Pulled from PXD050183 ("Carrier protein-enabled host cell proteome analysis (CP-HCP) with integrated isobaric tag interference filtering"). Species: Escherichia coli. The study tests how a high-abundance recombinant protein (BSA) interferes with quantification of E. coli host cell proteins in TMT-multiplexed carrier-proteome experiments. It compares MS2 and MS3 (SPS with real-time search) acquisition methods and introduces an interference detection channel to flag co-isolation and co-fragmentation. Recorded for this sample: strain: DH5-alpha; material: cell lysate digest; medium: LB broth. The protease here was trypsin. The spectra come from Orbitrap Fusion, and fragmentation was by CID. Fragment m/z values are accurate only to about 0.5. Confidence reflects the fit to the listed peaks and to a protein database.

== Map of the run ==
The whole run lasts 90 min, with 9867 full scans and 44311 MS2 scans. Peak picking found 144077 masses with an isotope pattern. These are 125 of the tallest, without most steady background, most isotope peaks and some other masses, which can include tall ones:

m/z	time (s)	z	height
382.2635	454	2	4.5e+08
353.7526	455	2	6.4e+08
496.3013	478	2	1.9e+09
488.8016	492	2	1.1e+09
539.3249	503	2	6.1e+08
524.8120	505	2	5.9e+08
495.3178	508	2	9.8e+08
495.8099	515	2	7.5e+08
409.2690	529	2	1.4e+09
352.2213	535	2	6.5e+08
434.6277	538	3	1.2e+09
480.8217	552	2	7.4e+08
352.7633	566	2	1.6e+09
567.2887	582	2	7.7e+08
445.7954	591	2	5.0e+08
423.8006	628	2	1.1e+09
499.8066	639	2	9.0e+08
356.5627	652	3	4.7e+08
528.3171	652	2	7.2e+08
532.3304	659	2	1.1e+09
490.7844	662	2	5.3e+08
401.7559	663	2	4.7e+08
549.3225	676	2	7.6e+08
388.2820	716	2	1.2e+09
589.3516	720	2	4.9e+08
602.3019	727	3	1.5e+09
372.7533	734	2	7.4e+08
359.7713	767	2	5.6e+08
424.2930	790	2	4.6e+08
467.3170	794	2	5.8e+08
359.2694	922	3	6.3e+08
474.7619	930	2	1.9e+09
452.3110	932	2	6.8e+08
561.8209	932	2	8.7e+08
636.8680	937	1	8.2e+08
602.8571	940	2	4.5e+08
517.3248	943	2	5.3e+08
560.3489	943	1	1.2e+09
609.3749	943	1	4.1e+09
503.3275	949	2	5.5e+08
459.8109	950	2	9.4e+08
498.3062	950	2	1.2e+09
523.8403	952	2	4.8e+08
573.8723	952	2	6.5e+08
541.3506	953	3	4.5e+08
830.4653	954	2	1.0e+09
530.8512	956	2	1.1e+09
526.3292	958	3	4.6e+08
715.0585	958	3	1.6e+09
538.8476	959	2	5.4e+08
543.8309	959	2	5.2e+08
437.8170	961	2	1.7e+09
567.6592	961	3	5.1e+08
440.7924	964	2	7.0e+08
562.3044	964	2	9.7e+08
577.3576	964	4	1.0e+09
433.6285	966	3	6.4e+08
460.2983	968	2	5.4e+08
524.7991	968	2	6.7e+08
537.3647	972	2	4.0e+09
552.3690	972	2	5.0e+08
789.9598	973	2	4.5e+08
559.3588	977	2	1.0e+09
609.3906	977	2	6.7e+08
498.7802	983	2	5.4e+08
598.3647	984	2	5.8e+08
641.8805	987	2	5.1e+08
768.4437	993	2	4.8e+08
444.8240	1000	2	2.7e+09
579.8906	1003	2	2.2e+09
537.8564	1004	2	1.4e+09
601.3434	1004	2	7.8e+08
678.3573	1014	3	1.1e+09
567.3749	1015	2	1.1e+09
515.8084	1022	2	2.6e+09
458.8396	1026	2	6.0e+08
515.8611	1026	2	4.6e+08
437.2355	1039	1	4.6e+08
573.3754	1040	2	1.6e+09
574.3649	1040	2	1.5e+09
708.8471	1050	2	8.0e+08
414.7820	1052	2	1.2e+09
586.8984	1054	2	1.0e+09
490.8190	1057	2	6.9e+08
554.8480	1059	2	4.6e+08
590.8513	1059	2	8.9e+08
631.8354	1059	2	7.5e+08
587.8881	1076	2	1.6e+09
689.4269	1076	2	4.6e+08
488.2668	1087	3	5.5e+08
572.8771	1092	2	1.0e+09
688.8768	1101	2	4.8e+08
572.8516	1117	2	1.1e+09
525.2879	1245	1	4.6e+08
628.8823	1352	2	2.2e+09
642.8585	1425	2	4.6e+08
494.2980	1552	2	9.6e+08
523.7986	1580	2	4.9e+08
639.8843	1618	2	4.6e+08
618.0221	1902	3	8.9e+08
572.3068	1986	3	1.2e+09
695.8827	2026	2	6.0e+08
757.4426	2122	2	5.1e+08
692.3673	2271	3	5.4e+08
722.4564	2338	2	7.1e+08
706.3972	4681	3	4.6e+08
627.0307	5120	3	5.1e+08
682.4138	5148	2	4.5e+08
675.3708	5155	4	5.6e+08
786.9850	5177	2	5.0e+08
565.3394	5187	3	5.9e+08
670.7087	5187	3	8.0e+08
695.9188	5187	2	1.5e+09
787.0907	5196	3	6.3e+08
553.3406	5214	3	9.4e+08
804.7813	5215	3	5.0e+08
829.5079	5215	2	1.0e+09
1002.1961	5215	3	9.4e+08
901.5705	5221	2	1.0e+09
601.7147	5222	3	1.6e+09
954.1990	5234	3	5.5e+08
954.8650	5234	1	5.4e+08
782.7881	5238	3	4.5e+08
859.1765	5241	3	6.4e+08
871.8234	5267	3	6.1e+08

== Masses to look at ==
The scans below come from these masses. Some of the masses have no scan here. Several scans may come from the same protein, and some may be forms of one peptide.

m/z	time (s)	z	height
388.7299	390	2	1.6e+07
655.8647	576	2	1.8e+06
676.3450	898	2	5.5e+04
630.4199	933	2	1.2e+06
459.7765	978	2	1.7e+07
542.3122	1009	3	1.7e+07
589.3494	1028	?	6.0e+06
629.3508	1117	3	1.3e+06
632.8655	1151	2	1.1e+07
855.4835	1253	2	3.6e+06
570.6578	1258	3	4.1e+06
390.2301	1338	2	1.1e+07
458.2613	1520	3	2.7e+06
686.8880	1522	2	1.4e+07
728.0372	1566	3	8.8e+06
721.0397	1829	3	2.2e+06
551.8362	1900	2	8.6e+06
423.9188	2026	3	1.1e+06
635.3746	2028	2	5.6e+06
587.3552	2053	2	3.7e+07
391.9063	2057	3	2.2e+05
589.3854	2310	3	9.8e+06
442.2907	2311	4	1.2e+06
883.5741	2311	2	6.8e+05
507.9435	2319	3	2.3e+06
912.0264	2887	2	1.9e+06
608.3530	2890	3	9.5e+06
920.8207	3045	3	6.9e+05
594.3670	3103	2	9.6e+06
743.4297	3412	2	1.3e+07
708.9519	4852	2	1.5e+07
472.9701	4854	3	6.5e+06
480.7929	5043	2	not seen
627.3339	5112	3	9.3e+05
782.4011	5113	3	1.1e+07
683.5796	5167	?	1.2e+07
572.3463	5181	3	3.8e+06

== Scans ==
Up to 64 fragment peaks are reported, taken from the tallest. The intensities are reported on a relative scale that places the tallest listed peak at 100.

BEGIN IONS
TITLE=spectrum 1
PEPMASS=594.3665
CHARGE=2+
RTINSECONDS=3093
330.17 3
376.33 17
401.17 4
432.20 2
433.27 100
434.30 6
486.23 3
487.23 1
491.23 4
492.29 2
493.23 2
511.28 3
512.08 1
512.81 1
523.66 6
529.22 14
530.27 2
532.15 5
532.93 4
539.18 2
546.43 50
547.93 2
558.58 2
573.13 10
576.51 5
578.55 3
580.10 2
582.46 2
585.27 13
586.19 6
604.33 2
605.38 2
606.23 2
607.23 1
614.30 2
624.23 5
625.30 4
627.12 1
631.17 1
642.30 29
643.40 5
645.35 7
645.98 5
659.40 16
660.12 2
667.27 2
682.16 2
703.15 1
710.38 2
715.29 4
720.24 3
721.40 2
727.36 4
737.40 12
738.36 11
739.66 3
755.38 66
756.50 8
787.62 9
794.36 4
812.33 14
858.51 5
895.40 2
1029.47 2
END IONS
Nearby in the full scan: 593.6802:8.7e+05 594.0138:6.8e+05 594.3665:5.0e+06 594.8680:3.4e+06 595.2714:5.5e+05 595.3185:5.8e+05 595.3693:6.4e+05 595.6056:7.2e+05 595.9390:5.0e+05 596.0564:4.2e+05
Proposed peptide: TDIAQLLGK(+229.16) - 0.99
Labelled peaks: 433.27: y2 | 755.38: b7 | 546.43: y3 | 642.30: b6 | 376.33: y1 | 659.40: y4 | 529.22: b5 | 812.33: b8 | 585.27: precursor-H2O^2+ | 737.40: b7-H2O | 787.62: y5 | 756.50: b7 M+1 | 434.30: y2 M+1 | 643.40: b6 M+1 | 624.23: b6-H2O | 858.51: y6 | 727.36: a7 | 401.17: b4 | 794.36: b8-H2O | 511.28: b5-H2O | 330.17: b3 | 530.27: b5 M+1 | 512.08: b5-H2O M+1

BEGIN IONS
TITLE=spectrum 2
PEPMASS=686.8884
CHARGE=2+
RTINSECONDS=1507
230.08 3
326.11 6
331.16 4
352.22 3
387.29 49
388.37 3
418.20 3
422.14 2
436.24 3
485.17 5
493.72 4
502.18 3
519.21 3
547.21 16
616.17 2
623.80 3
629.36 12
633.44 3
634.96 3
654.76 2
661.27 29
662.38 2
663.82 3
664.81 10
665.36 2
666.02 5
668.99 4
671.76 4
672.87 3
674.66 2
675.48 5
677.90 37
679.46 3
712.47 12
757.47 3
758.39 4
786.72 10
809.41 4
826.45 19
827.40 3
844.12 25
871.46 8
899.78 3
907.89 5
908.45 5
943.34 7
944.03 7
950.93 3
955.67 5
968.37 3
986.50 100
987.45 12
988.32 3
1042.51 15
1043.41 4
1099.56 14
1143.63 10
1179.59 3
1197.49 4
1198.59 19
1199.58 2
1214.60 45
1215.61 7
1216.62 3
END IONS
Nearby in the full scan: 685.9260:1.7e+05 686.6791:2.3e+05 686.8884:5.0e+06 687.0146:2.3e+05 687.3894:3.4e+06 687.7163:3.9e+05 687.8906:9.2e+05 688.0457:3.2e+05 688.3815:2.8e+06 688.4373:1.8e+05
Proposed peptide: (+229.16)-TSENPIDLVR - 0.99
Labelled peaks: 986.50: b7 | 387.29: y3 | 677.90: precursor-H2O^2+ | 661.27: b4 | 826.45: y7 | 1198.59: b9 | 547.21: b3 | 1042.51: y9 | 1099.56: b8 | 712.47: y6 | 987.45: b7 M+1 | 871.46: b6 | 485.17: y4-NH3 | 758.39: b5 | 331.16: b1 | 1043.41: y9 M+1 | 809.41: y7-NH3 | 388.37: y3 M+1 | 827.40: y7 M+1 | 502.18: y4 | 418.20: b2 | 519.21: a3 | 1199.58: b9 M+1 | 662.38: b4 M+1

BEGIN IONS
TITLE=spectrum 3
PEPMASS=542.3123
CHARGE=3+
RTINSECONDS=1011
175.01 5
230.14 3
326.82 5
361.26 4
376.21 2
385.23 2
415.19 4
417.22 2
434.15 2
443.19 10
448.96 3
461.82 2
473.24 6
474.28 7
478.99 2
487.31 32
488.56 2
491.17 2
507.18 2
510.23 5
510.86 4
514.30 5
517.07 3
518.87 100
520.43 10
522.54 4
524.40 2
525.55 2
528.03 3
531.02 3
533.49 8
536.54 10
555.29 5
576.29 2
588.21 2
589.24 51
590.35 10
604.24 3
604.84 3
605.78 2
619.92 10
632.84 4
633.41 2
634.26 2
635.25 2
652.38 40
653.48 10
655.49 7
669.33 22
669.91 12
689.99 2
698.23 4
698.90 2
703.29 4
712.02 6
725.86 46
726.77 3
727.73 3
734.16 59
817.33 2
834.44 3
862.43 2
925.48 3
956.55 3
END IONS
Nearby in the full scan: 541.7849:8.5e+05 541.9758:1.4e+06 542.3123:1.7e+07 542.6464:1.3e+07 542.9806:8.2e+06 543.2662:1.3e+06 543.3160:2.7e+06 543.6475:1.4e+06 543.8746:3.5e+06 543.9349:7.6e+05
Proposed peptide: (+229.16)-MIDNNRPPAVLR - 0.99
Labelled peaks: 518.87: y9^2+ | 589.24: b3 | 725.86: b11^2+ | 652.38: y6 | 487.31: b6^2+ | 669.33: b10^2+ | 590.35: b3 M+1 | 536.54: precursor-H2O^3+ | 619.92: b9^2+ | 653.48: y6 M+1 | 474.28: b2 | 326.82: y6^2+ | 555.29: y5 | 175.01: y1 | 703.29: b4 | 361.26: b1 | 632.84: y11^2+ | 817.33: b5 | 461.82: y8^2+

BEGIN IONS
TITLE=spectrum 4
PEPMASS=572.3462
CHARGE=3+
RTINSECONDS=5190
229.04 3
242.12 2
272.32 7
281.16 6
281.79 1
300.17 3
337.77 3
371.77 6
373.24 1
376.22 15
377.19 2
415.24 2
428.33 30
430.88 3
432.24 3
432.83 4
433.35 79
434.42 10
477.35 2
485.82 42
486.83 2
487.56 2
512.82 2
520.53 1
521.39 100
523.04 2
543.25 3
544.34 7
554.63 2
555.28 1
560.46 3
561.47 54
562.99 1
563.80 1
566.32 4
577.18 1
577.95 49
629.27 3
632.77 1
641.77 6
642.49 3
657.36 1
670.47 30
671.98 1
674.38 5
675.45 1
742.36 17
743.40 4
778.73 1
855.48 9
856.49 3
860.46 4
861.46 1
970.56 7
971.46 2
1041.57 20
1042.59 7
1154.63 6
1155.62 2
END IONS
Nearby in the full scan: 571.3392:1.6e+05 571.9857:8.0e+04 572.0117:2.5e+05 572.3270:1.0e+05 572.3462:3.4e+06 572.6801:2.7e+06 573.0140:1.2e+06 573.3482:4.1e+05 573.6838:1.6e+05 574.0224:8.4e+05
Proposed peptide: (+229.16)-AVDNLIDALQGK(+229.16) - 0.99
Labelled peaks: 521.39: b8^2+ | 433.35: y2 | 561.47: y3 | 577.95: b9^2+ | 485.82: b7^2+ | 428.33: b6^2+ | 670.47: b11^2+ | 1041.57: b8 | 742.36: b5 | 376.22: y1 | 434.42: y2 M+1 | 855.48: b6 | 970.56: b7 | 1042.59: b8 M+1 | 641.77: b10^2+ | 281.16: y3^2+ | 1154.63: b9 | 674.38: y4 | 566.32: precursor-H2O^3+ | 860.46: y6 | 743.40: b5 M+1 | 337.77: y4^2+ | 856.49: b6 M+1 | 430.88: y6^2+ | 629.27: b4 | 377.19: y1 M+1 | 971.46: b7 M+1 | 1155.62: b9 M+1 | 861.46: y6 M+1 | 675.45: y4 M+1

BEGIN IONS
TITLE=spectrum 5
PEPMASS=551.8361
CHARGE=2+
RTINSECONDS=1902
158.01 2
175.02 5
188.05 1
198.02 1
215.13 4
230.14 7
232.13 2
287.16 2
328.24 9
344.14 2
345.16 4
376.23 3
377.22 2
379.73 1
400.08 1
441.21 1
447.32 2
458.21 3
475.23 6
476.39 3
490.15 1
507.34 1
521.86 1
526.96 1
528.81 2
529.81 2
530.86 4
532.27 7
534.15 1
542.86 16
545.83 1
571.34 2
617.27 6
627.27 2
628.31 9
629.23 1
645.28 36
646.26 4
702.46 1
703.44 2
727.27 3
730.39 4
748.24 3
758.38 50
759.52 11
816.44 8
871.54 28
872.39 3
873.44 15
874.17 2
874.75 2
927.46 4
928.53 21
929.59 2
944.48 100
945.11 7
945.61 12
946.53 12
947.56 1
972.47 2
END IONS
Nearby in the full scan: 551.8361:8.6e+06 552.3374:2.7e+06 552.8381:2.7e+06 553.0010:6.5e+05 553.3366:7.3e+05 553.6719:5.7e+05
Proposed peptide: (+229.16)-GGMGLILGR - 0.99
Labelled peaks: 758.38: b6 | 645.28: b5 | 871.54: b7 | 928.53: b8 | 542.86: precursor-H2O^2+ | 628.31: y6 | 328.24: y3-NH3 | 816.44: y8 | 532.27: b4 | 475.23: b3 | 617.27: a5 | 175.02: y1 | 215.13: y2-NH3 | 646.26: b5 M+1 | 730.39: a6 | 345.16: y3 | 872.39: b7 M+1 | 476.39: b3 M+1 | 158.01: y1-NH3 | 287.16: b1 | 344.14: b2 | 447.32: a3 | 232.13: y2 | 929.59: b8 M+1 | 629.23: y6 M+1

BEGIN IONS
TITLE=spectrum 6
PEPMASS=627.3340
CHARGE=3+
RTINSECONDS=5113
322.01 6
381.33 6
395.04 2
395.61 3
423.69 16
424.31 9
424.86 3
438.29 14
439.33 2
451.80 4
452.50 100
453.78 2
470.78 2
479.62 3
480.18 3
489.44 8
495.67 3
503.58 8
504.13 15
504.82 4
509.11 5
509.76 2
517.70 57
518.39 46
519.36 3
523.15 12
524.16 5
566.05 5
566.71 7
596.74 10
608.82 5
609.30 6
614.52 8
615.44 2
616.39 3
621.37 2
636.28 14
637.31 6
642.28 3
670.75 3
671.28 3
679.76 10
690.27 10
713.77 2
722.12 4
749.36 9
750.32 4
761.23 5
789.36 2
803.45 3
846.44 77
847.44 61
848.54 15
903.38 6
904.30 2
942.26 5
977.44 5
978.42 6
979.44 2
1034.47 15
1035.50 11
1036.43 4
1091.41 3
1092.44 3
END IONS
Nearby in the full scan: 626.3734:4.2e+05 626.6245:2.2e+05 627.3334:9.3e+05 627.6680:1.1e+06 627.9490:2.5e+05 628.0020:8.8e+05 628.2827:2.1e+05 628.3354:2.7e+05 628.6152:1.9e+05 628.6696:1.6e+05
Proposed peptide: (+229.16)-AHFGFNMPILYNAR - 0.99
Labelled peaks: 452.50: b6^2+ | 846.44: y7 | 517.70: b7^2+ | 423.69: y7^2+ | 1034.47: b7 | 636.28: y5 | 438.29: b2 | 523.15: y4 | 1035.50: b7 M+1 | 679.76: b10^2+ | 749.36: y6 | 637.31: y5 M+1 | 903.38: b6 | 524.16: y4 M+1 | 977.44: y8 | 750.32: y6 M+1 | 642.28: b4 | 789.36: b5 | 904.30: b6 M+1 | 439.33: b2 M+1

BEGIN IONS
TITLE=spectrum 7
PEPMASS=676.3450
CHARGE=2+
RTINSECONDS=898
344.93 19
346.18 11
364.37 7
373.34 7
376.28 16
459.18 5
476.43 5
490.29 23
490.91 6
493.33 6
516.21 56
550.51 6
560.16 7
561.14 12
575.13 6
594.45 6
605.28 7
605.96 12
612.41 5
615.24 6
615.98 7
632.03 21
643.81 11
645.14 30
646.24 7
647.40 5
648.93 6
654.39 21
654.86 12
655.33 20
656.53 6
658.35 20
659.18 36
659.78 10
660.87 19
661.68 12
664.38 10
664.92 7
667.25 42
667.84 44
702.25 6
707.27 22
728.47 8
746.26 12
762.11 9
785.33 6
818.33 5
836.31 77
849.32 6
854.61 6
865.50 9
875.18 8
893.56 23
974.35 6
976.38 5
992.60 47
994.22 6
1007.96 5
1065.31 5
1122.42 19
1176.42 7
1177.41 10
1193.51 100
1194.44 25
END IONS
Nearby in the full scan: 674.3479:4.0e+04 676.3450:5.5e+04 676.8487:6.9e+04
Proposed peptide: (+229.16)-GGGDETFVQGR - 0.99
Labelled peaks: 836.31: y7 | 516.21: b4 | 992.60: b8 | 667.25: precursor-H2O^2+ | 645.14: b5 | 893.56: b7 | 707.27: y6 | 746.26: b6 | 1177.41: b10 | 875.18: b7-H2O | 646.24: b5 M+1 | 373.34: a3 | 974.35: b8-H2O | 1065.31: y10 | 818.33: y7-H2O | 459.18: y4

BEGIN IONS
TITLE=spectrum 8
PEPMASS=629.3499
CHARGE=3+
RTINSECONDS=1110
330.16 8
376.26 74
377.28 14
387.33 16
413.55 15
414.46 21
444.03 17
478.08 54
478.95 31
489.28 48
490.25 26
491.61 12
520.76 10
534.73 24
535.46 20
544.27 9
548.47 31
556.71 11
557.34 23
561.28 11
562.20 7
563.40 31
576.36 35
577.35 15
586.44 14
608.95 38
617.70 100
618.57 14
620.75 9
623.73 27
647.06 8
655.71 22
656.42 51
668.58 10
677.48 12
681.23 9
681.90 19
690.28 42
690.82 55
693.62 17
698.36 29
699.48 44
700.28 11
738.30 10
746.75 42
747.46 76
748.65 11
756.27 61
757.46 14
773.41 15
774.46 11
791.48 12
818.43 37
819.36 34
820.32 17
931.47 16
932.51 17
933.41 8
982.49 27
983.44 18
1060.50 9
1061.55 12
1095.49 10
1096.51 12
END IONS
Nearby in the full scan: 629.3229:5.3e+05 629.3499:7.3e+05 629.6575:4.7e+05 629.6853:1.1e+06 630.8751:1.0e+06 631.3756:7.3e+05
Proposed peptide: (+229.16)-QGEPDPELNTSLK(+229.16) - 0.99
Labelled peaks: 376.26: y1 | 756.27: b5 or b12^2+ | 489.28: y2 | 699.48: b11^2+ | 690.28: b11-H2O^2+ | 576.36: y3 | 548.47: b8^2+ | 982.49: b7 | 655.71: b10^2+ | 983.44: b7 M+1 | 773.41: y5-H2O | 577.35: y3 M+1 | 377.28: y1 M+1 | 677.48: y4 | 791.48: y5 | 491.61: b7^2+ | 1095.49: b8 | 738.30: b5-H2O | 544.27: b3 | 330.16: a1

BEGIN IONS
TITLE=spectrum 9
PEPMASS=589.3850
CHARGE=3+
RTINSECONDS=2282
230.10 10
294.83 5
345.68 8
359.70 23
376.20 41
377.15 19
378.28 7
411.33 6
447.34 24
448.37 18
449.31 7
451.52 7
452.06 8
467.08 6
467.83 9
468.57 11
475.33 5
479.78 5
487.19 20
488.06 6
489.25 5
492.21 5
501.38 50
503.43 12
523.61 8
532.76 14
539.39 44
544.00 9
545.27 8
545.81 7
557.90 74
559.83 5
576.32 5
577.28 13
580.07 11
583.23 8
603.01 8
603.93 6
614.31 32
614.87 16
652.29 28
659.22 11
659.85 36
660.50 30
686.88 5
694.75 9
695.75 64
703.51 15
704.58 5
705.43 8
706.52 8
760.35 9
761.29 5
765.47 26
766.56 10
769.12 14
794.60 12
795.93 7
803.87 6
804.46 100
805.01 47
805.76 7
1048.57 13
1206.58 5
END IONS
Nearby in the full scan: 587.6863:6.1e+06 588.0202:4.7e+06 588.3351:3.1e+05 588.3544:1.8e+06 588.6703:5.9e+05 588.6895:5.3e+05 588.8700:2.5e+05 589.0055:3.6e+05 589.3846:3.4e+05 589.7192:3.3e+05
Proposed peptide: (+229.16)-MK(+229.16)PSVILYK(+229.16) - 0.99
Labelled peaks: 557.90: b6^2+ | 695.75: b8^2+ | 501.38: b5^2+ | 539.39: y2 | 376.20: y1 | 614.31: b7^2+ | 652.29: y3 | 765.47: y4 | 359.70: b2^2+ | 703.51: y8^2+ | 1048.57: y7 | 766.56: y4 M+1 | 452.06: b4^2+ | 686.88: b8-H2O^2+ | 492.21: b5-H2O^2+

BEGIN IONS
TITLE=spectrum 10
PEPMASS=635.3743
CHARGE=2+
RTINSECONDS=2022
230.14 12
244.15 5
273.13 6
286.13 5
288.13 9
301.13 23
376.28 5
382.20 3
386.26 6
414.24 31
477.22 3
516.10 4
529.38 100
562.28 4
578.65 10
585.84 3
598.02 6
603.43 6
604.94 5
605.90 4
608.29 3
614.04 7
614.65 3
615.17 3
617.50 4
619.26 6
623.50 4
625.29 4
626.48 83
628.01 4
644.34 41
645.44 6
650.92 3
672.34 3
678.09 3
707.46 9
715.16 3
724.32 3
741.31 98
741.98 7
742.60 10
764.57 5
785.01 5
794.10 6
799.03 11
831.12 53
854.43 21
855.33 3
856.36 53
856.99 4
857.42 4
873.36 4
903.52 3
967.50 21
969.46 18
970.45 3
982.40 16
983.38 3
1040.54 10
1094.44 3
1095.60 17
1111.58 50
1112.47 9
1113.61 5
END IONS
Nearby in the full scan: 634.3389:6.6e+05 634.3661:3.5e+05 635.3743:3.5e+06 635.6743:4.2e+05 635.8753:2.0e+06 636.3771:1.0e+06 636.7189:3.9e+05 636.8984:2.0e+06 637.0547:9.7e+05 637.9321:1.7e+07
Proposed peptide: (+229.16)-ALPDDLLQR - 0.99
Labelled peaks: 529.38: y4 | 741.31: b5 | 626.48: precursor-H2O^2+ | 856.36: y7 | 644.34: y5 | 414.24: b2 | 301.13: b1 | 854.43: b6 | 967.50: b7 | 969.46: y8 | 1095.60: b8 | 645.44: y5 M+1 | 386.26: a2 | 273.13: a1 | 286.13: y2-NH3 | 970.45: y8 M+1 | 608.29: b4-H2O | 855.33: b6 M+1

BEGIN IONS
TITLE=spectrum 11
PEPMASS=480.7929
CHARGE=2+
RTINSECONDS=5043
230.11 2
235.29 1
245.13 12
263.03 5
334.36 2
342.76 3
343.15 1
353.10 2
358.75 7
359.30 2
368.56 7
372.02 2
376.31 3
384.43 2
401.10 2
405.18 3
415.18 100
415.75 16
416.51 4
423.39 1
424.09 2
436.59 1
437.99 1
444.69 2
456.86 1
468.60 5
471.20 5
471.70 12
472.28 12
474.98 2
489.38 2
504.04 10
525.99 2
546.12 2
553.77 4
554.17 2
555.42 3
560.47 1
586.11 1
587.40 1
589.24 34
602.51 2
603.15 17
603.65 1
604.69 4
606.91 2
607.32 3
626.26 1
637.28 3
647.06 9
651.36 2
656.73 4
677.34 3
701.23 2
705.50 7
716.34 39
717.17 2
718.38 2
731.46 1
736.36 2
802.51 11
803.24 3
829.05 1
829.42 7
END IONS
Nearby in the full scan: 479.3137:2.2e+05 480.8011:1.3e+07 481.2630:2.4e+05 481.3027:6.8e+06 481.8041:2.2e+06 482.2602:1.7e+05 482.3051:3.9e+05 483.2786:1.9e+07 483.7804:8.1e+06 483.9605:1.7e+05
Proposed peptide: (+229.16)-AGGMGLIL - 0.75
Labelled peaks: 415.18: y4 or b3 | 716.34: b6 | 603.15: b5 or y6 | 245.13: y2 | 471.70: precursor-H2O^2+ | 829.42: b7 | 717.17: b6 M+1

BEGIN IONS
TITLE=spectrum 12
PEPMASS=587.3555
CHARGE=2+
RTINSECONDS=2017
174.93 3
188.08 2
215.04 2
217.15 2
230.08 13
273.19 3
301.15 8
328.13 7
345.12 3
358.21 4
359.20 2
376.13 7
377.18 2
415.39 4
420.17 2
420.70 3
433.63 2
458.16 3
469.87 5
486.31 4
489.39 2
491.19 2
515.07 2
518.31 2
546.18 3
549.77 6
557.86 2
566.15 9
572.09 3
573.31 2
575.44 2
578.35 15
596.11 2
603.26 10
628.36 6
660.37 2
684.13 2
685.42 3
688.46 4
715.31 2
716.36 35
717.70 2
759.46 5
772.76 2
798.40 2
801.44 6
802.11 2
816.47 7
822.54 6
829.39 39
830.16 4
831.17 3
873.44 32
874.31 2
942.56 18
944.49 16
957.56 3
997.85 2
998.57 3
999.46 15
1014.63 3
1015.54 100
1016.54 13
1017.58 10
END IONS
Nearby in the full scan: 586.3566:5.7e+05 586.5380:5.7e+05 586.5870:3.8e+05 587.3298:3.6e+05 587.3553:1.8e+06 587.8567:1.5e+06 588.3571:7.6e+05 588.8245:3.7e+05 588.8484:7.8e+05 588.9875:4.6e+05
Compared with scan 5, this peptide measures about 71.04 Da heavier. The peaks in common include scan 5's y1, y3, y6 and y8. Moved by the same mass: scan 5's b1 to 358.21 (b2 here), b3 to 546.18 (b4 here), b4 to 603.26 (b5 here), b5 to 716.36 (b6 here), b6 to 829.39 (b7 here).
Proposed peptide: (+229.16)-AGGMGLILGR - 0.99
Labelled peaks: 829.39: b7 | 716.36: b6 | 873.44: y9 | 942.56: b8 | 999.46: b9 | 578.35: precursor-H2O^2+ | 603.26: b5 | 301.15: b1 | 328.13: y3-NH3 | 816.47: y8 | 801.44: a7 | 628.36: y6 | 759.46: y7 | 358.21: b2 | 273.19: a1 | 174.93: y1 | 546.18: b4 | 458.16: y4 | 345.12: y3 | 798.40: y8-H2O | 215.04: y2-NH3 | 518.31: a4 | 874.31: y9 M+1

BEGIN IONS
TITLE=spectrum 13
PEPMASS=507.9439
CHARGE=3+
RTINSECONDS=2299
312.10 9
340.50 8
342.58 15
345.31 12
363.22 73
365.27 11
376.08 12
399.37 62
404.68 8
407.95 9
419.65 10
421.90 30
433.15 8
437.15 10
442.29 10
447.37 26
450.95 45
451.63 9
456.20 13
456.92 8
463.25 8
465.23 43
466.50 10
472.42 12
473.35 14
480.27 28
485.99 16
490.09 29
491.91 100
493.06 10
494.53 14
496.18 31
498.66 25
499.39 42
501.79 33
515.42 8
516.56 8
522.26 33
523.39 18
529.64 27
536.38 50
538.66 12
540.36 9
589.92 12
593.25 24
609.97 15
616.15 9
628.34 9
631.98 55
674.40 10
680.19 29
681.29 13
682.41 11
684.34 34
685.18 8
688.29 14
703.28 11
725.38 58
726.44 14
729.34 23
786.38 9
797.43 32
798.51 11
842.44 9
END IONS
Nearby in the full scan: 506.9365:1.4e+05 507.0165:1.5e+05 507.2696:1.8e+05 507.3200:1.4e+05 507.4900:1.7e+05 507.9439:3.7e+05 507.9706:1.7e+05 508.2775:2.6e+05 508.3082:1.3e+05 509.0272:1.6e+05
Proposed peptide: (+229.16)-QIEEISAAFER - 0.90
Labelled peaks: 491.91: b7-H2O^2+ | 536.38: b8^2+ | 465.23: b6^2+ | 522.26: y4 | 421.90: b5^2+ | 680.19: y6 | 593.25: y5 | 729.34: b4 | 609.97: b9^2+ | 681.29: y6 M+1 | 674.40: b10^2+ | 842.44: b5 | 433.15: y3-H2O

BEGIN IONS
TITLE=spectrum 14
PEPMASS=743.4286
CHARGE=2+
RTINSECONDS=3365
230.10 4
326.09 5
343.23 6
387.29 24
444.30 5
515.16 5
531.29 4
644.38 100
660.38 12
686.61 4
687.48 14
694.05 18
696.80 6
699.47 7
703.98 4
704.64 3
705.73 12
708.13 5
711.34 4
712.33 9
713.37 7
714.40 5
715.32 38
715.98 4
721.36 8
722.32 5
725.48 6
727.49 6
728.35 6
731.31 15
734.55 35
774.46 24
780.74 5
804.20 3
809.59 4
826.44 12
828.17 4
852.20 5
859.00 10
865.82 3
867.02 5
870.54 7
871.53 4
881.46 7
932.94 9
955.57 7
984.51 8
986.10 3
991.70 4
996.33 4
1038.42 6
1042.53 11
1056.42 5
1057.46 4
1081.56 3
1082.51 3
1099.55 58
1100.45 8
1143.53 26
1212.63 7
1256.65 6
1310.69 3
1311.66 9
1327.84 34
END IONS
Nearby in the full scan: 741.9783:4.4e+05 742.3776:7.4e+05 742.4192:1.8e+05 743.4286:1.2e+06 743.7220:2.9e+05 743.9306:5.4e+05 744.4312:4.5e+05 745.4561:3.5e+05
Relative to scan 2, the neutral mass is about 113.08 Da heavier. Shared peaks include scan 2's y3, y6, y7 and y9. Shifted by that mass: scan 2's b1 to 444.30 (b2 here), b2 to 531.29 (b3 here), b3 to 660.38 (b4 here), b4 to 774.46 (b5 here), b6 to 984.51 (b7 here).
Proposed peptide: (+229.16)-LTSENPIDLVR - 0.99
Labelled peaks: 1099.55: b8 | 734.55: precursor-H2O^2+ | 1143.53: y10 | 774.46: b5 | 387.29: y3 | 660.38: b4 | 826.44: y7 | 1042.53: y9 | 712.33: y6 | 1311.66: b10 | 984.51: b7 | 1100.45: b8 M+1 | 1212.63: b9 | 955.57: y8 | 343.23: b1 | 444.30: b2 | 531.29: b3 | 1081.56: b8-H2O

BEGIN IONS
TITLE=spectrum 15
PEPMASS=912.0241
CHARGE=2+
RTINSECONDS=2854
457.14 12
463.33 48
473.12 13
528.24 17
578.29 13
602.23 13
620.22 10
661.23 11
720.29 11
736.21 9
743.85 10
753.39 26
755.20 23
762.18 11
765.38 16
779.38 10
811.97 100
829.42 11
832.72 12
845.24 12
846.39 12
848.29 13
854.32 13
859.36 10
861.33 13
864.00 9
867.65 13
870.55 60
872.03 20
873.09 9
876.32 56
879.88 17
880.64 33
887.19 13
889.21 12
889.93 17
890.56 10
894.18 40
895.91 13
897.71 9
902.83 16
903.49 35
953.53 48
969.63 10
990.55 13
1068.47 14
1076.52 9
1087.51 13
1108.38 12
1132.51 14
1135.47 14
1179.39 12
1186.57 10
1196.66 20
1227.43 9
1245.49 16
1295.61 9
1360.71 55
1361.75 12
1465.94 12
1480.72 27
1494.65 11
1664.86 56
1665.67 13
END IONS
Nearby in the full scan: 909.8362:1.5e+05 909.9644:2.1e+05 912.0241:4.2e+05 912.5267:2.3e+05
Proposed peptide: (+229.16)-INAVQDVYLDSK(+229.16) - 0.99
Labelled peaks: 870.55: b6 | 1360.71: b10 | 953.53: y6 | 463.33: y2 | 1480.72: y11 | 755.20: b5 | 1196.66: y8 | 528.24: b3 | 1245.49: b9 | 902.83: precursor-H2O^2+ | 1132.51: b8 | 1068.47: y7 | 578.29: y3 | 854.32: y5 | 457.14: b2 | 1361.75: b10 M+1 | 969.63: b7 | 1295.61: y9

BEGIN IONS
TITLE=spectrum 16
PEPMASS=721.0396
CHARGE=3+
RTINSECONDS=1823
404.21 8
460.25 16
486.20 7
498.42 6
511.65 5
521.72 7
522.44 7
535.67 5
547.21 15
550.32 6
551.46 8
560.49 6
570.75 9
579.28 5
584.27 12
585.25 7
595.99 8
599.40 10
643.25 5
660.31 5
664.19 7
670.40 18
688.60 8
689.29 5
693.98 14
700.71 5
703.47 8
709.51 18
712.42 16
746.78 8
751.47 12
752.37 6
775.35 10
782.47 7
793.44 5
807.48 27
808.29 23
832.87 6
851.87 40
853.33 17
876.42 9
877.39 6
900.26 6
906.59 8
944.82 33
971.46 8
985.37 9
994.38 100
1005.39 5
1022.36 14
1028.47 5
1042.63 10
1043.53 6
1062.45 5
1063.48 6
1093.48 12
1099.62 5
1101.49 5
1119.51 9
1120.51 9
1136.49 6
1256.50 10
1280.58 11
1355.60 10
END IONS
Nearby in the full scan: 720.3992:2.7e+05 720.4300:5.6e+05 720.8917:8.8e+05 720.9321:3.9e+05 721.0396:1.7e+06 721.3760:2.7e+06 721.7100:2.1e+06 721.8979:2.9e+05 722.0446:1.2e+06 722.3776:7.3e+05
Proposed peptide: (+229.16)-AGLIN(+0.98)SGGAAGGETDLSDAVR - 0.85
Labelled peaks: 994.38: b20^2+ | 851.87: b17^2+ | 944.82: b19^2+ | 460.25: y4 | 547.21: y5 | 693.98: b14^2+ | 584.27: b4 | 751.47: b15^2+ | 1042.63: b10 | 775.35: y7 | 876.42: y8 | 1119.51: y11 | 688.60: y15^2+ | 971.46: b9 | 551.46: y11-H2O^2+ | 595.99: y12^2+ | 521.72: b10^2+ | 1043.53: b10 M+1 | 550.32: b11^2+ | 877.39: y8 M+1 | 560.49: y11^2+ | 1101.49: y11-H2O | 1062.45: y10 | 1099.62: b11 | 1005.39: y9 | 660.31: y6

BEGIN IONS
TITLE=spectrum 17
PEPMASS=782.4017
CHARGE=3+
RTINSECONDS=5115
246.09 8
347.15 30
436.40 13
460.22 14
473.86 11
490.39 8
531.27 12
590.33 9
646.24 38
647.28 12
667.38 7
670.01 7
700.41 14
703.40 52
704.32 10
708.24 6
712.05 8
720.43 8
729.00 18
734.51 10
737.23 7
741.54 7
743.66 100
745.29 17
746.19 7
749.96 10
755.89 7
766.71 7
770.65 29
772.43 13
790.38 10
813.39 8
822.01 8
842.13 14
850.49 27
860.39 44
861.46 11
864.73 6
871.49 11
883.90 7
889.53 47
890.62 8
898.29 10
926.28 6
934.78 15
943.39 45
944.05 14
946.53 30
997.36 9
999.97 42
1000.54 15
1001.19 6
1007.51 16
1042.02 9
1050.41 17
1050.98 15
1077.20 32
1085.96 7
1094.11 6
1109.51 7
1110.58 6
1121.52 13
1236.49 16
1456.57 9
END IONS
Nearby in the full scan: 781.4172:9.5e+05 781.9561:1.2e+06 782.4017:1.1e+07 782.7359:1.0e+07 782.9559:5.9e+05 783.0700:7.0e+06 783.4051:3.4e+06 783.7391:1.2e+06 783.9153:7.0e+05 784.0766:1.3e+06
Proposed peptide: (+229.16)-ATSTISVGYDNFDVDALTAR - 0.99
Labelled peaks: 743.66: b12^2+ | 703.40: b5 | 889.53: b7 | 943.39: b16^2+ | 860.39: y8 | 999.97: b17^2+ | 646.24: y6 | 1077.20: b19-H2O^2+ | 347.15: y3 | 946.53: b8 | 850.49: b14^2+ | 729.00: y13^2+ | 745.29: y7 | 1050.41: b18^2+ | 1236.49: y11 | 1007.51: y9 | 460.22: y4 | 700.41: y12^2+ | 1121.52: y10 | 772.43: b6-H2O | 531.27: y5 | 647.28: y6 M+1 | 473.86: b8^2+ | 871.49: b7-H2O | 861.46: y8 M+1 | 704.32: b5 M+1 | 790.38: b6 | 734.51: b12-H2O^2+ | 1456.57: y13 | 590.33: b4 | 822.01: y15^2+ | 890.62: b7 M+1 | 246.09: y2 | 1085.96: b19^2+ | 746.19: y7 M+1 | 1109.51: b9 | 670.01: b11^2+

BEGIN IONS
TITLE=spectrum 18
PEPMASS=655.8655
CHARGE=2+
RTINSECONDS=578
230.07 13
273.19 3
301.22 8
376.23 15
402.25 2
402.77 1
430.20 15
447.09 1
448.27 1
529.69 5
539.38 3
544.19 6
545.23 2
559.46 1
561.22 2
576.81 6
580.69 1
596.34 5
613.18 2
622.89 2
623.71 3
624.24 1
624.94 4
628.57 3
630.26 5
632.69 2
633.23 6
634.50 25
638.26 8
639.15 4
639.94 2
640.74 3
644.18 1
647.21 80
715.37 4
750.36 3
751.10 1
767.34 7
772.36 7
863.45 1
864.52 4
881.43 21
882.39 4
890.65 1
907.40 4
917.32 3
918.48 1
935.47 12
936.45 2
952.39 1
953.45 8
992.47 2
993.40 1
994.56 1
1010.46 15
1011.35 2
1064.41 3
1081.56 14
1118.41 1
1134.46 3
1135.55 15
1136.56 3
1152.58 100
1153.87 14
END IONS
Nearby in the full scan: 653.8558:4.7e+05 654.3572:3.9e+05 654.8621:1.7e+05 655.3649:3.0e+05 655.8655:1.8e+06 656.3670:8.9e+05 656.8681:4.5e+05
Proposed peptide: (+229.16)-AENNGGYK(+229.16) - 0.99
Labelled peaks: 647.21: precursor-H2O^2+ | 881.43: y6 | 430.20: b2 | 1010.46: y7 | 376.23: y1 | 935.47: b7 | 301.22: b1 | 767.34: y5 | 772.36: b6 | 544.19: b3 | 596.34: y3 | 630.26: a4 | 715.37: b5 | 907.40: a7 | 882.39: y6 M+1 | 750.36: y5-NH3 | 273.19: a1 | 539.38: y2 | 917.32: b7-H2O | 402.25: a2 | 936.45: b7 M+1 | 545.23: b3 M+1 | 1011.35: y7 M+1 | 918.48: b7-H2O M+1

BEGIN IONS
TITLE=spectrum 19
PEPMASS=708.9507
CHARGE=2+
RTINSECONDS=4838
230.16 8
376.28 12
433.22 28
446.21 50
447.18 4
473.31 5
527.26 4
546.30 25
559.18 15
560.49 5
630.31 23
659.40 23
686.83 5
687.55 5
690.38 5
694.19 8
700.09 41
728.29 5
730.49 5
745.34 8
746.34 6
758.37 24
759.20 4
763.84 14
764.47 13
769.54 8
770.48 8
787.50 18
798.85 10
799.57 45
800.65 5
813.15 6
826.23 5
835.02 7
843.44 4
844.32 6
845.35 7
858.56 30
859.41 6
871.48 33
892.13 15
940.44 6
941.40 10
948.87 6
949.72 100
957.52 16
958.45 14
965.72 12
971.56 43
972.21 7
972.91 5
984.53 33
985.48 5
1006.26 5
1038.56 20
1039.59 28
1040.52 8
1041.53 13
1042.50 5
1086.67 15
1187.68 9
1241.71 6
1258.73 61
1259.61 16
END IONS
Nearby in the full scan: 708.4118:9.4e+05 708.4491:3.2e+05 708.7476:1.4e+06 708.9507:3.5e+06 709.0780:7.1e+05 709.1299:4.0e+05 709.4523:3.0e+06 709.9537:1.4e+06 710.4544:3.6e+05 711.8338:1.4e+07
Compared with scan 1, the neutral mass is about 229.17 Da heavier. Shared peaks include scan 1's y1, y2, y3, y4, y5 and y6. Moved by the same mass: that scan's b3 to 559.18, b4 to 630.31, b5 to 758.37, b6 to 871.48, b7 to 984.53.
Proposed peptide: (+229.16)-TDIAQLLGK(+229.16) - 0.99
Labelled peaks: 446.21: b2 | 971.56: y7 | 700.09: precursor-H2O^2+ | 984.53: b7 | 871.48: b6 | 858.56: y6 | 433.22: y2 | 546.30: y3 | 758.37: b5 | 659.40: y4 | 630.31: b4 | 787.50: y5 | 559.18: b3 | 1086.67: y8 | 1041.53: b8 | 376.28: y1 | 770.48: y5-NH3 | 859.41: y6 M+1 | 1042.50: b8 M+1 | 985.48: b7 M+1 | 759.20: b5 M+1 | 447.18: b2 M+1 | 843.44: a6

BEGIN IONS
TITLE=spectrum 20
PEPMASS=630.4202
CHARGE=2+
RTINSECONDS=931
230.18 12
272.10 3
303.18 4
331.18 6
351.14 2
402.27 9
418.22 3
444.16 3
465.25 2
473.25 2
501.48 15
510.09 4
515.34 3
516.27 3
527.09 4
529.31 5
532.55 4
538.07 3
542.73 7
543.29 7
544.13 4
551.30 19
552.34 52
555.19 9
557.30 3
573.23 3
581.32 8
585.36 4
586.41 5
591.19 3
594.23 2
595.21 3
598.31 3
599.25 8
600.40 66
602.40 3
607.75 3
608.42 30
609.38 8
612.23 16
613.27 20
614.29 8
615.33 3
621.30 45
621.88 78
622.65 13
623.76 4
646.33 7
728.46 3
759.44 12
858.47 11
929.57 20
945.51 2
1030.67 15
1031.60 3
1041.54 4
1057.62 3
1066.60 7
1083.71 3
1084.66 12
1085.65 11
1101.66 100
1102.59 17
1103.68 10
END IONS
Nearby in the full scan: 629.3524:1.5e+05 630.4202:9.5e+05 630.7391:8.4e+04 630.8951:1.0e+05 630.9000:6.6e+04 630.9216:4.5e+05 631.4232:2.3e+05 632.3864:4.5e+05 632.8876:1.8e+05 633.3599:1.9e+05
Proposed peptide: (+229.16)-TAVINK(+229.16)R - 0.99
Labelled peaks: 621.30: precursor-H2O^2+ | 929.57: y6 | 501.48: b3 | 759.44: y4 | 858.47: y5 | 402.27: b2 | 646.33: y3 | 331.18: b1 | 586.41: a4 | 303.18: a1 | 515.34: y2-NH3 | 1057.62: a6 | 728.46: b5 | 465.25: y6^2+ | 473.25: a3

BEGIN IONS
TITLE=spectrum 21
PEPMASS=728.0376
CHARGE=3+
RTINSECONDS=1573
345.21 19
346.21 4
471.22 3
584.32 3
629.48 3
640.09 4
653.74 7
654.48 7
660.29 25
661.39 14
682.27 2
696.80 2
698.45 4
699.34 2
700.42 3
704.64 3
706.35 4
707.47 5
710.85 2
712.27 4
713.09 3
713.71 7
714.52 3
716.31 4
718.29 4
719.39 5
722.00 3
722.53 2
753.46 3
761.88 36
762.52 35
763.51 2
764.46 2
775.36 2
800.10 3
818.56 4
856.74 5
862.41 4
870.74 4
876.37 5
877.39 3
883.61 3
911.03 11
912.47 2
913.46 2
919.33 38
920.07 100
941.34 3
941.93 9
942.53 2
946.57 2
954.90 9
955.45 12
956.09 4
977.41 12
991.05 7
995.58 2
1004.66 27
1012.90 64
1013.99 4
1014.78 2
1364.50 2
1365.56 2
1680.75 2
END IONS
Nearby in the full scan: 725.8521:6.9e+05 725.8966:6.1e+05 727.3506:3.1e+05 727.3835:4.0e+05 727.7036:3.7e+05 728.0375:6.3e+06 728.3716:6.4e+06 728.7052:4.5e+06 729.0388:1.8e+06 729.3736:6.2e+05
Proposed peptide: (+229.16)-AGLINSGGAAGGETDLSDAVR with a sodium ion in place of a proton (+21.982 Da) (unlocalised) - 0.40
Labelled peaks: 919.33: b18^2+ | 761.88: b15^2+ | 1004.66: b20^2+ | 660.29: y6 | 345.21: y3 | 955.45: b19^2+ | 941.93: y20^2+ | 653.74: b13^2+ | 876.37: y8 | 818.56: b16^2+ | 698.45: b5 | 471.22: b3 | 800.10: y17^2+ | 584.32: b4 | 877.39: y8 M+1 | 995.58: b20-H2O^2+ | 775.36: y7

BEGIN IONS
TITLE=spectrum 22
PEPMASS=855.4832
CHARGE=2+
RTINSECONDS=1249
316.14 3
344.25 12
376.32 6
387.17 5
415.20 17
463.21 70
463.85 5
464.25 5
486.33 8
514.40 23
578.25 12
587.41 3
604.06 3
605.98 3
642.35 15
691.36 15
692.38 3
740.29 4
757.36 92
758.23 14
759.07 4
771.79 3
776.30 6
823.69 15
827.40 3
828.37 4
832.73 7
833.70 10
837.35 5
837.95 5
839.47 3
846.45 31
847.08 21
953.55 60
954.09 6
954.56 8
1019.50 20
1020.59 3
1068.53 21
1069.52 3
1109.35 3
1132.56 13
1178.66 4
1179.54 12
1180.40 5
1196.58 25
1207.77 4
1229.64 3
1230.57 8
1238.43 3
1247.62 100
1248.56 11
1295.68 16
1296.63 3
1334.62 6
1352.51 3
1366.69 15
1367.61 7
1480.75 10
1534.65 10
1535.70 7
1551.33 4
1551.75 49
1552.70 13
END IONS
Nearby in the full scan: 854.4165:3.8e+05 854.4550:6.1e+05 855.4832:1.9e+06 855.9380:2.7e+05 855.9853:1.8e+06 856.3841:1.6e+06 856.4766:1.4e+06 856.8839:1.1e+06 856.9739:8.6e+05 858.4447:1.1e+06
Against scan 15, this peptide measures about 113.08 Da lighter. Shared peaks include scan 15's y2, y3, y6, y7, y8 and y9. Shifted by that mass: scan 15's b2 to 344.25 (b1 here), b3 to 415.20 (b2 here), b5 to 642.35 (b4 here), b6 to 757.36 (b5 here), b8 to 1019.50 (b7 here).
Proposed peptide: (+229.16)-NAVQDVYLDSK(+229.16) - 0.99
Labelled peaks: 1247.62: b9 | 757.36: b5 | 463.21: y2 | 953.55: y6 | 846.45: precursor-H2O^2+ | 1196.58: y8 | 514.40: b3 | 1068.53: y7 | 1019.50: b7 | 415.20: b2 | 1295.68: y9 | 642.35: b4 | 1366.69: y10 | 691.36: y4 | 758.23: b5 M+1 | 1132.56: b8 | 344.25: b1 | 578.25: y3 | 1179.54: y8-NH3 | 1248.56: b9 M+1 | 486.33: a3 | 1230.57: b9-NH3 | 1367.61: y10 M+1 | 376.32: y1 | 1334.62: b10 | 387.17: a2 | 1180.40: y8-NH3 M+1 | 837.35: y5-NH3 | 828.37: a6 | 1178.66: y8-H2O | 740.29: b5-NH3 | 1296.63: y9 M+1 | 316.14: a1 | 1020.59: b7 M+1 | 839.47: b6-NH3 | 692.38: y4 M+1 | 1069.52: y7 M+1 | 1229.64: b9-H2O

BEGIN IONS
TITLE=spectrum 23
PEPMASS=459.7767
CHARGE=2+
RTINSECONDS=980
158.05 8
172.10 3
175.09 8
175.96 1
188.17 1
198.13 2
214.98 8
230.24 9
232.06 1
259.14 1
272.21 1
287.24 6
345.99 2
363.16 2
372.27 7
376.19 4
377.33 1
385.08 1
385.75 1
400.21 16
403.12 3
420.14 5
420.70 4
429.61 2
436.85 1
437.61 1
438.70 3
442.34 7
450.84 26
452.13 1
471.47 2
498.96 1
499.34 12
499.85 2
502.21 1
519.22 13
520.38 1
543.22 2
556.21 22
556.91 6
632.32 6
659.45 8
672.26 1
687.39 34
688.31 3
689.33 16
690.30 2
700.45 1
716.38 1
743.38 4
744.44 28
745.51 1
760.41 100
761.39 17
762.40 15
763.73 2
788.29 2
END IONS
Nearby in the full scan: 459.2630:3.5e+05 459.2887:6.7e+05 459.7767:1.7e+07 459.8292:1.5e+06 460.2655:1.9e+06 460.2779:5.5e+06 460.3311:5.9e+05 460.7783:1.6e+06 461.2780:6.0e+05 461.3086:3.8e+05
Proposed peptide: (+229.16)-GIVGMGR - 0.99
Labelled peaks: 687.39: b5 | 744.44: b6 | 450.84: precursor-H2O^2+ | 556.21: b4 | 400.21: b2 | 519.22: y5 | 499.34: b3 | 175.09: y1 | 158.05: y1-NH3 | 372.27: a2 | 632.32: y6 | 287.24: b1 | 420.14: y4 | 688.31: b5 M+1 | 403.12: y4-NH3 | 745.51: b6 M+1 | 520.38: y5 M+1

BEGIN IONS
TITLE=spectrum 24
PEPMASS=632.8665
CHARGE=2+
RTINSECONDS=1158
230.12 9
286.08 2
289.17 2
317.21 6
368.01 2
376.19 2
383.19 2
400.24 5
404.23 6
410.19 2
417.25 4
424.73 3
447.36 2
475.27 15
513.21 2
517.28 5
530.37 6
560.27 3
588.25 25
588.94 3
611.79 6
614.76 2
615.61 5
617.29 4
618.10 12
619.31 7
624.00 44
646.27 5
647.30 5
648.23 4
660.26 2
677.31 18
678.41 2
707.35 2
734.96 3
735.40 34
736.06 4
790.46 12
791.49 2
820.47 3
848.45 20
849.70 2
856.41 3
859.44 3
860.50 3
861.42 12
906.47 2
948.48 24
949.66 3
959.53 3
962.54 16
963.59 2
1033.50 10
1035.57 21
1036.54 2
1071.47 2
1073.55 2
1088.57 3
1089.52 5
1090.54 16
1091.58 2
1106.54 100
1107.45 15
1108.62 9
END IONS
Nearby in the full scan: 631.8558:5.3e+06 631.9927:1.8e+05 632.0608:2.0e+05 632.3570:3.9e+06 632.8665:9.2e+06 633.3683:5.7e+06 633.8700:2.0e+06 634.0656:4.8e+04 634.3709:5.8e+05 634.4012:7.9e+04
Proposed peptide: (+229.16)-SSAIFINAGR - 0.99
Labelled peaks: 624.00: precursor-H2O^2+ | 735.40: b5 | 588.25: b4 | 948.48: y9 | 848.45: b6 | 677.31: y6 | 1090.54: b9 | 962.54: b7 | 475.27: b3 | 790.46: y7 | 861.42: y8 | 1033.50: b8 | 530.37: y5 | 404.23: b2 | 317.21: b1 | 400.24: y4-NH3 | 417.25: y4 | 560.27: a4 | 820.47: a6 | 949.66: y9 M+1 | 289.17: a1 | 447.36: a3 | 286.08: y3-NH3 | 376.19: a2 | 791.49: y7 M+1 | 678.41: y6 M+1 | 513.21: y5-NH3 | 1091.58: b9 M+1 | 963.59: b7 M+1 | 1073.55: b9-NH3

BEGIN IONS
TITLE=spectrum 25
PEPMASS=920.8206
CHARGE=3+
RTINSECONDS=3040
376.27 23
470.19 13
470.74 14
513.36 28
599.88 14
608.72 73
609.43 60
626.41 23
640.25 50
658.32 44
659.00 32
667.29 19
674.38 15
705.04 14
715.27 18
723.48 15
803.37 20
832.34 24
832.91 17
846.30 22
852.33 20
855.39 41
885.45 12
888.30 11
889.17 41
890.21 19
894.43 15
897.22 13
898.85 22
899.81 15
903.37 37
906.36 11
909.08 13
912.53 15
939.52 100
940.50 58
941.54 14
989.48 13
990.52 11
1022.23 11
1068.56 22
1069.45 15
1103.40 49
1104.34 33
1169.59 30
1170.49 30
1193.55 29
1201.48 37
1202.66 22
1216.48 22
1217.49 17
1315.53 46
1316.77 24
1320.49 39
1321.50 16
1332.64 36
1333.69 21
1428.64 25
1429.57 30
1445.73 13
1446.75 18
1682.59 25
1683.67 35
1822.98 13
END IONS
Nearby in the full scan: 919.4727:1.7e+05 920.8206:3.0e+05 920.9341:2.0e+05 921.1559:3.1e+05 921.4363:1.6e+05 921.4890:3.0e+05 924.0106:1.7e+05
Proposed peptide: (+229.16)-DVTEEEGNIVIYTEPTDLHK(+229.16) - 0.99
Labelled peaks: 939.52: y6 | 608.72: b9^2+ | 940.50: y6 M+1 | 1103.40: b8 | 1315.53: b10 | 658.32: b10^2+ | 1332.64: y9 | 1104.34: b8 M+1 | 1169.59: y8 | 1193.55: b19^2+ | 513.36: y2 | 1428.64: b11 | 376.27: y1 | 626.41: y3 | 1068.56: y7 | 1216.48: b9 | 1333.69: y9 M+1 | 803.37: b5 | 1217.49: b9 M+1 | 1069.45: y7 M+1 | 674.38: b4 | 723.48: y10^2+ | 1445.73: y10 | 989.48: b7 | 470.19: y6^2+

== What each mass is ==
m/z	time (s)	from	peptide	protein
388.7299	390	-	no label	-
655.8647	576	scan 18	(+229.16)-AENNGGYK(+229.16)	fbaB
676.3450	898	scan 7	(+229.16)-GGGDETFVQGR	yeeN
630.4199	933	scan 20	(+229.16)-TAVINK(+229.16)R	fbaB
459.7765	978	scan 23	(+229.16)-GIVGMGR	tkrA (or a close relative)
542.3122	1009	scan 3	(+229.16)-MIDNNRPPAVLR	fbaB
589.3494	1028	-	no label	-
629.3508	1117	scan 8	(+229.16)-QGEPDPELNTSLK(+229.16)	yeeN
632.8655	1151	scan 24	(+229.16)-SSAIFINAGR	tkrA (or a close relative)
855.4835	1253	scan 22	(+229.16)-NAVQDVYLDSK(+229.16)	fbaB
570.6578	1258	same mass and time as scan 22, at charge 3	(+229.16)-NAVQDVYLDSK(+229.16)	fbaB
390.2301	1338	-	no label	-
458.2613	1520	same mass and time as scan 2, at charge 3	(+229.16)-TSENPIDLVR	fbaB
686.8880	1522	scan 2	(+229.16)-TSENPIDLVR	fbaB
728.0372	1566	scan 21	(+229.16)-AGLINSGGAAGGETDLSDAVR + a sodium ion in place of a proton (+21.982 Da) (site open) (only a guess)	fbaB, if the peptide is right
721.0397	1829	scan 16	(+229.16)-AGLIN(+0.98)SGGAAGGETDLSDAVR	fbaB
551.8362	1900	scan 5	(+229.16)-GGMGLILGR	fbaB
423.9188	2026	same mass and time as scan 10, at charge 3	(+229.16)-ALPDDLLQR	tkrA (or a close relative)
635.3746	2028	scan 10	(+229.16)-ALPDDLLQR	tkrA (or a close relative)
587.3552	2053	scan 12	(+229.16)-AGGMGLILGR	fbaB
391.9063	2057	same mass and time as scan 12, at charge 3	(+229.16)-AGGMGLILGR	fbaB
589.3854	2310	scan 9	(+229.16)-MK(+229.16)PSVILYK(+229.16)	tkrA (or a close relative)
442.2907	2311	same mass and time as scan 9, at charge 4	(+229.16)-MK(+229.16)PSVILYK(+229.16)	tkrA (or a close relative)
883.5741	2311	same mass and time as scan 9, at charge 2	(+229.16)-MK(+229.16)PSVILYK(+229.16)	tkrA (or a close relative)
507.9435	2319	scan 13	(+229.16)-QIEEISAAFER	fbaB
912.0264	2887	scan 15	(+229.16)-INAVQDVYLDSK(+229.16)	fbaB
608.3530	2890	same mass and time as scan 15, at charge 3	(+229.16)-INAVQDVYLDSK(+229.16)	fbaB
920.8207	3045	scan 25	(+229.16)-DVTEEEGNIVIYTEPTDLHK(+229.16)	yeeN
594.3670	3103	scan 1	TDIAQLLGK(+229.16)	fbaB
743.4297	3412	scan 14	(+229.16)-LTSENPIDLVR	fbaB
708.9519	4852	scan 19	(+229.16)-TDIAQLLGK(+229.16)	fbaB
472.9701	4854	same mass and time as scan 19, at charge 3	(+229.16)-TDIAQLLGK(+229.16)	fbaB
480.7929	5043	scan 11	(+229.16)-AGGMGLIL (uncertain)	fbaB, if the peptide is right
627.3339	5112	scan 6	(+229.16)-AHFGFNMPILYNAR	tkrA (or a close relative)
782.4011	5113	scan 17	(+229.16)-ATSTISVGYDNFDVDALTAR	tkrA (or a close relative)
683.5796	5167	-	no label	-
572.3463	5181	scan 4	(+229.16)-AVDNLIDALQGK(+229.16)	tkrA (or a close relative)

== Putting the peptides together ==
- Scans 1, 2, 3, 5, 12, 13, 14, 15, 16, 18, 19, 20 and 22: 12 peptides of Fructose-bisphosphate aldolase class 1 (fbaB, P0A991). These scans cover residues 2-10, 40-51, 178-188, 241-248, 263-273, 284-321 and 335-346 of its 350 residues. Scans 11 and 21 may belong here too.
- Scans 4, 6, 9, 10, 17, 23 and 24: 7 peptides of Glyoxylate/hydroxypyruvate reductase B (tkrA, P58220). These scans cover residues 1-18, 69-88, 149-155, 164-177, 228-237 and 301-312 of its 324 residues. Each could also come from a close relative.
- Scans 7, 8 and 25: 3 peptides of Probable transcriptional regulatory protein YeeN (yeeN, Q8X8V5). These scans cover residues 36-48, 73-83 and 160-179 of its 238 residues.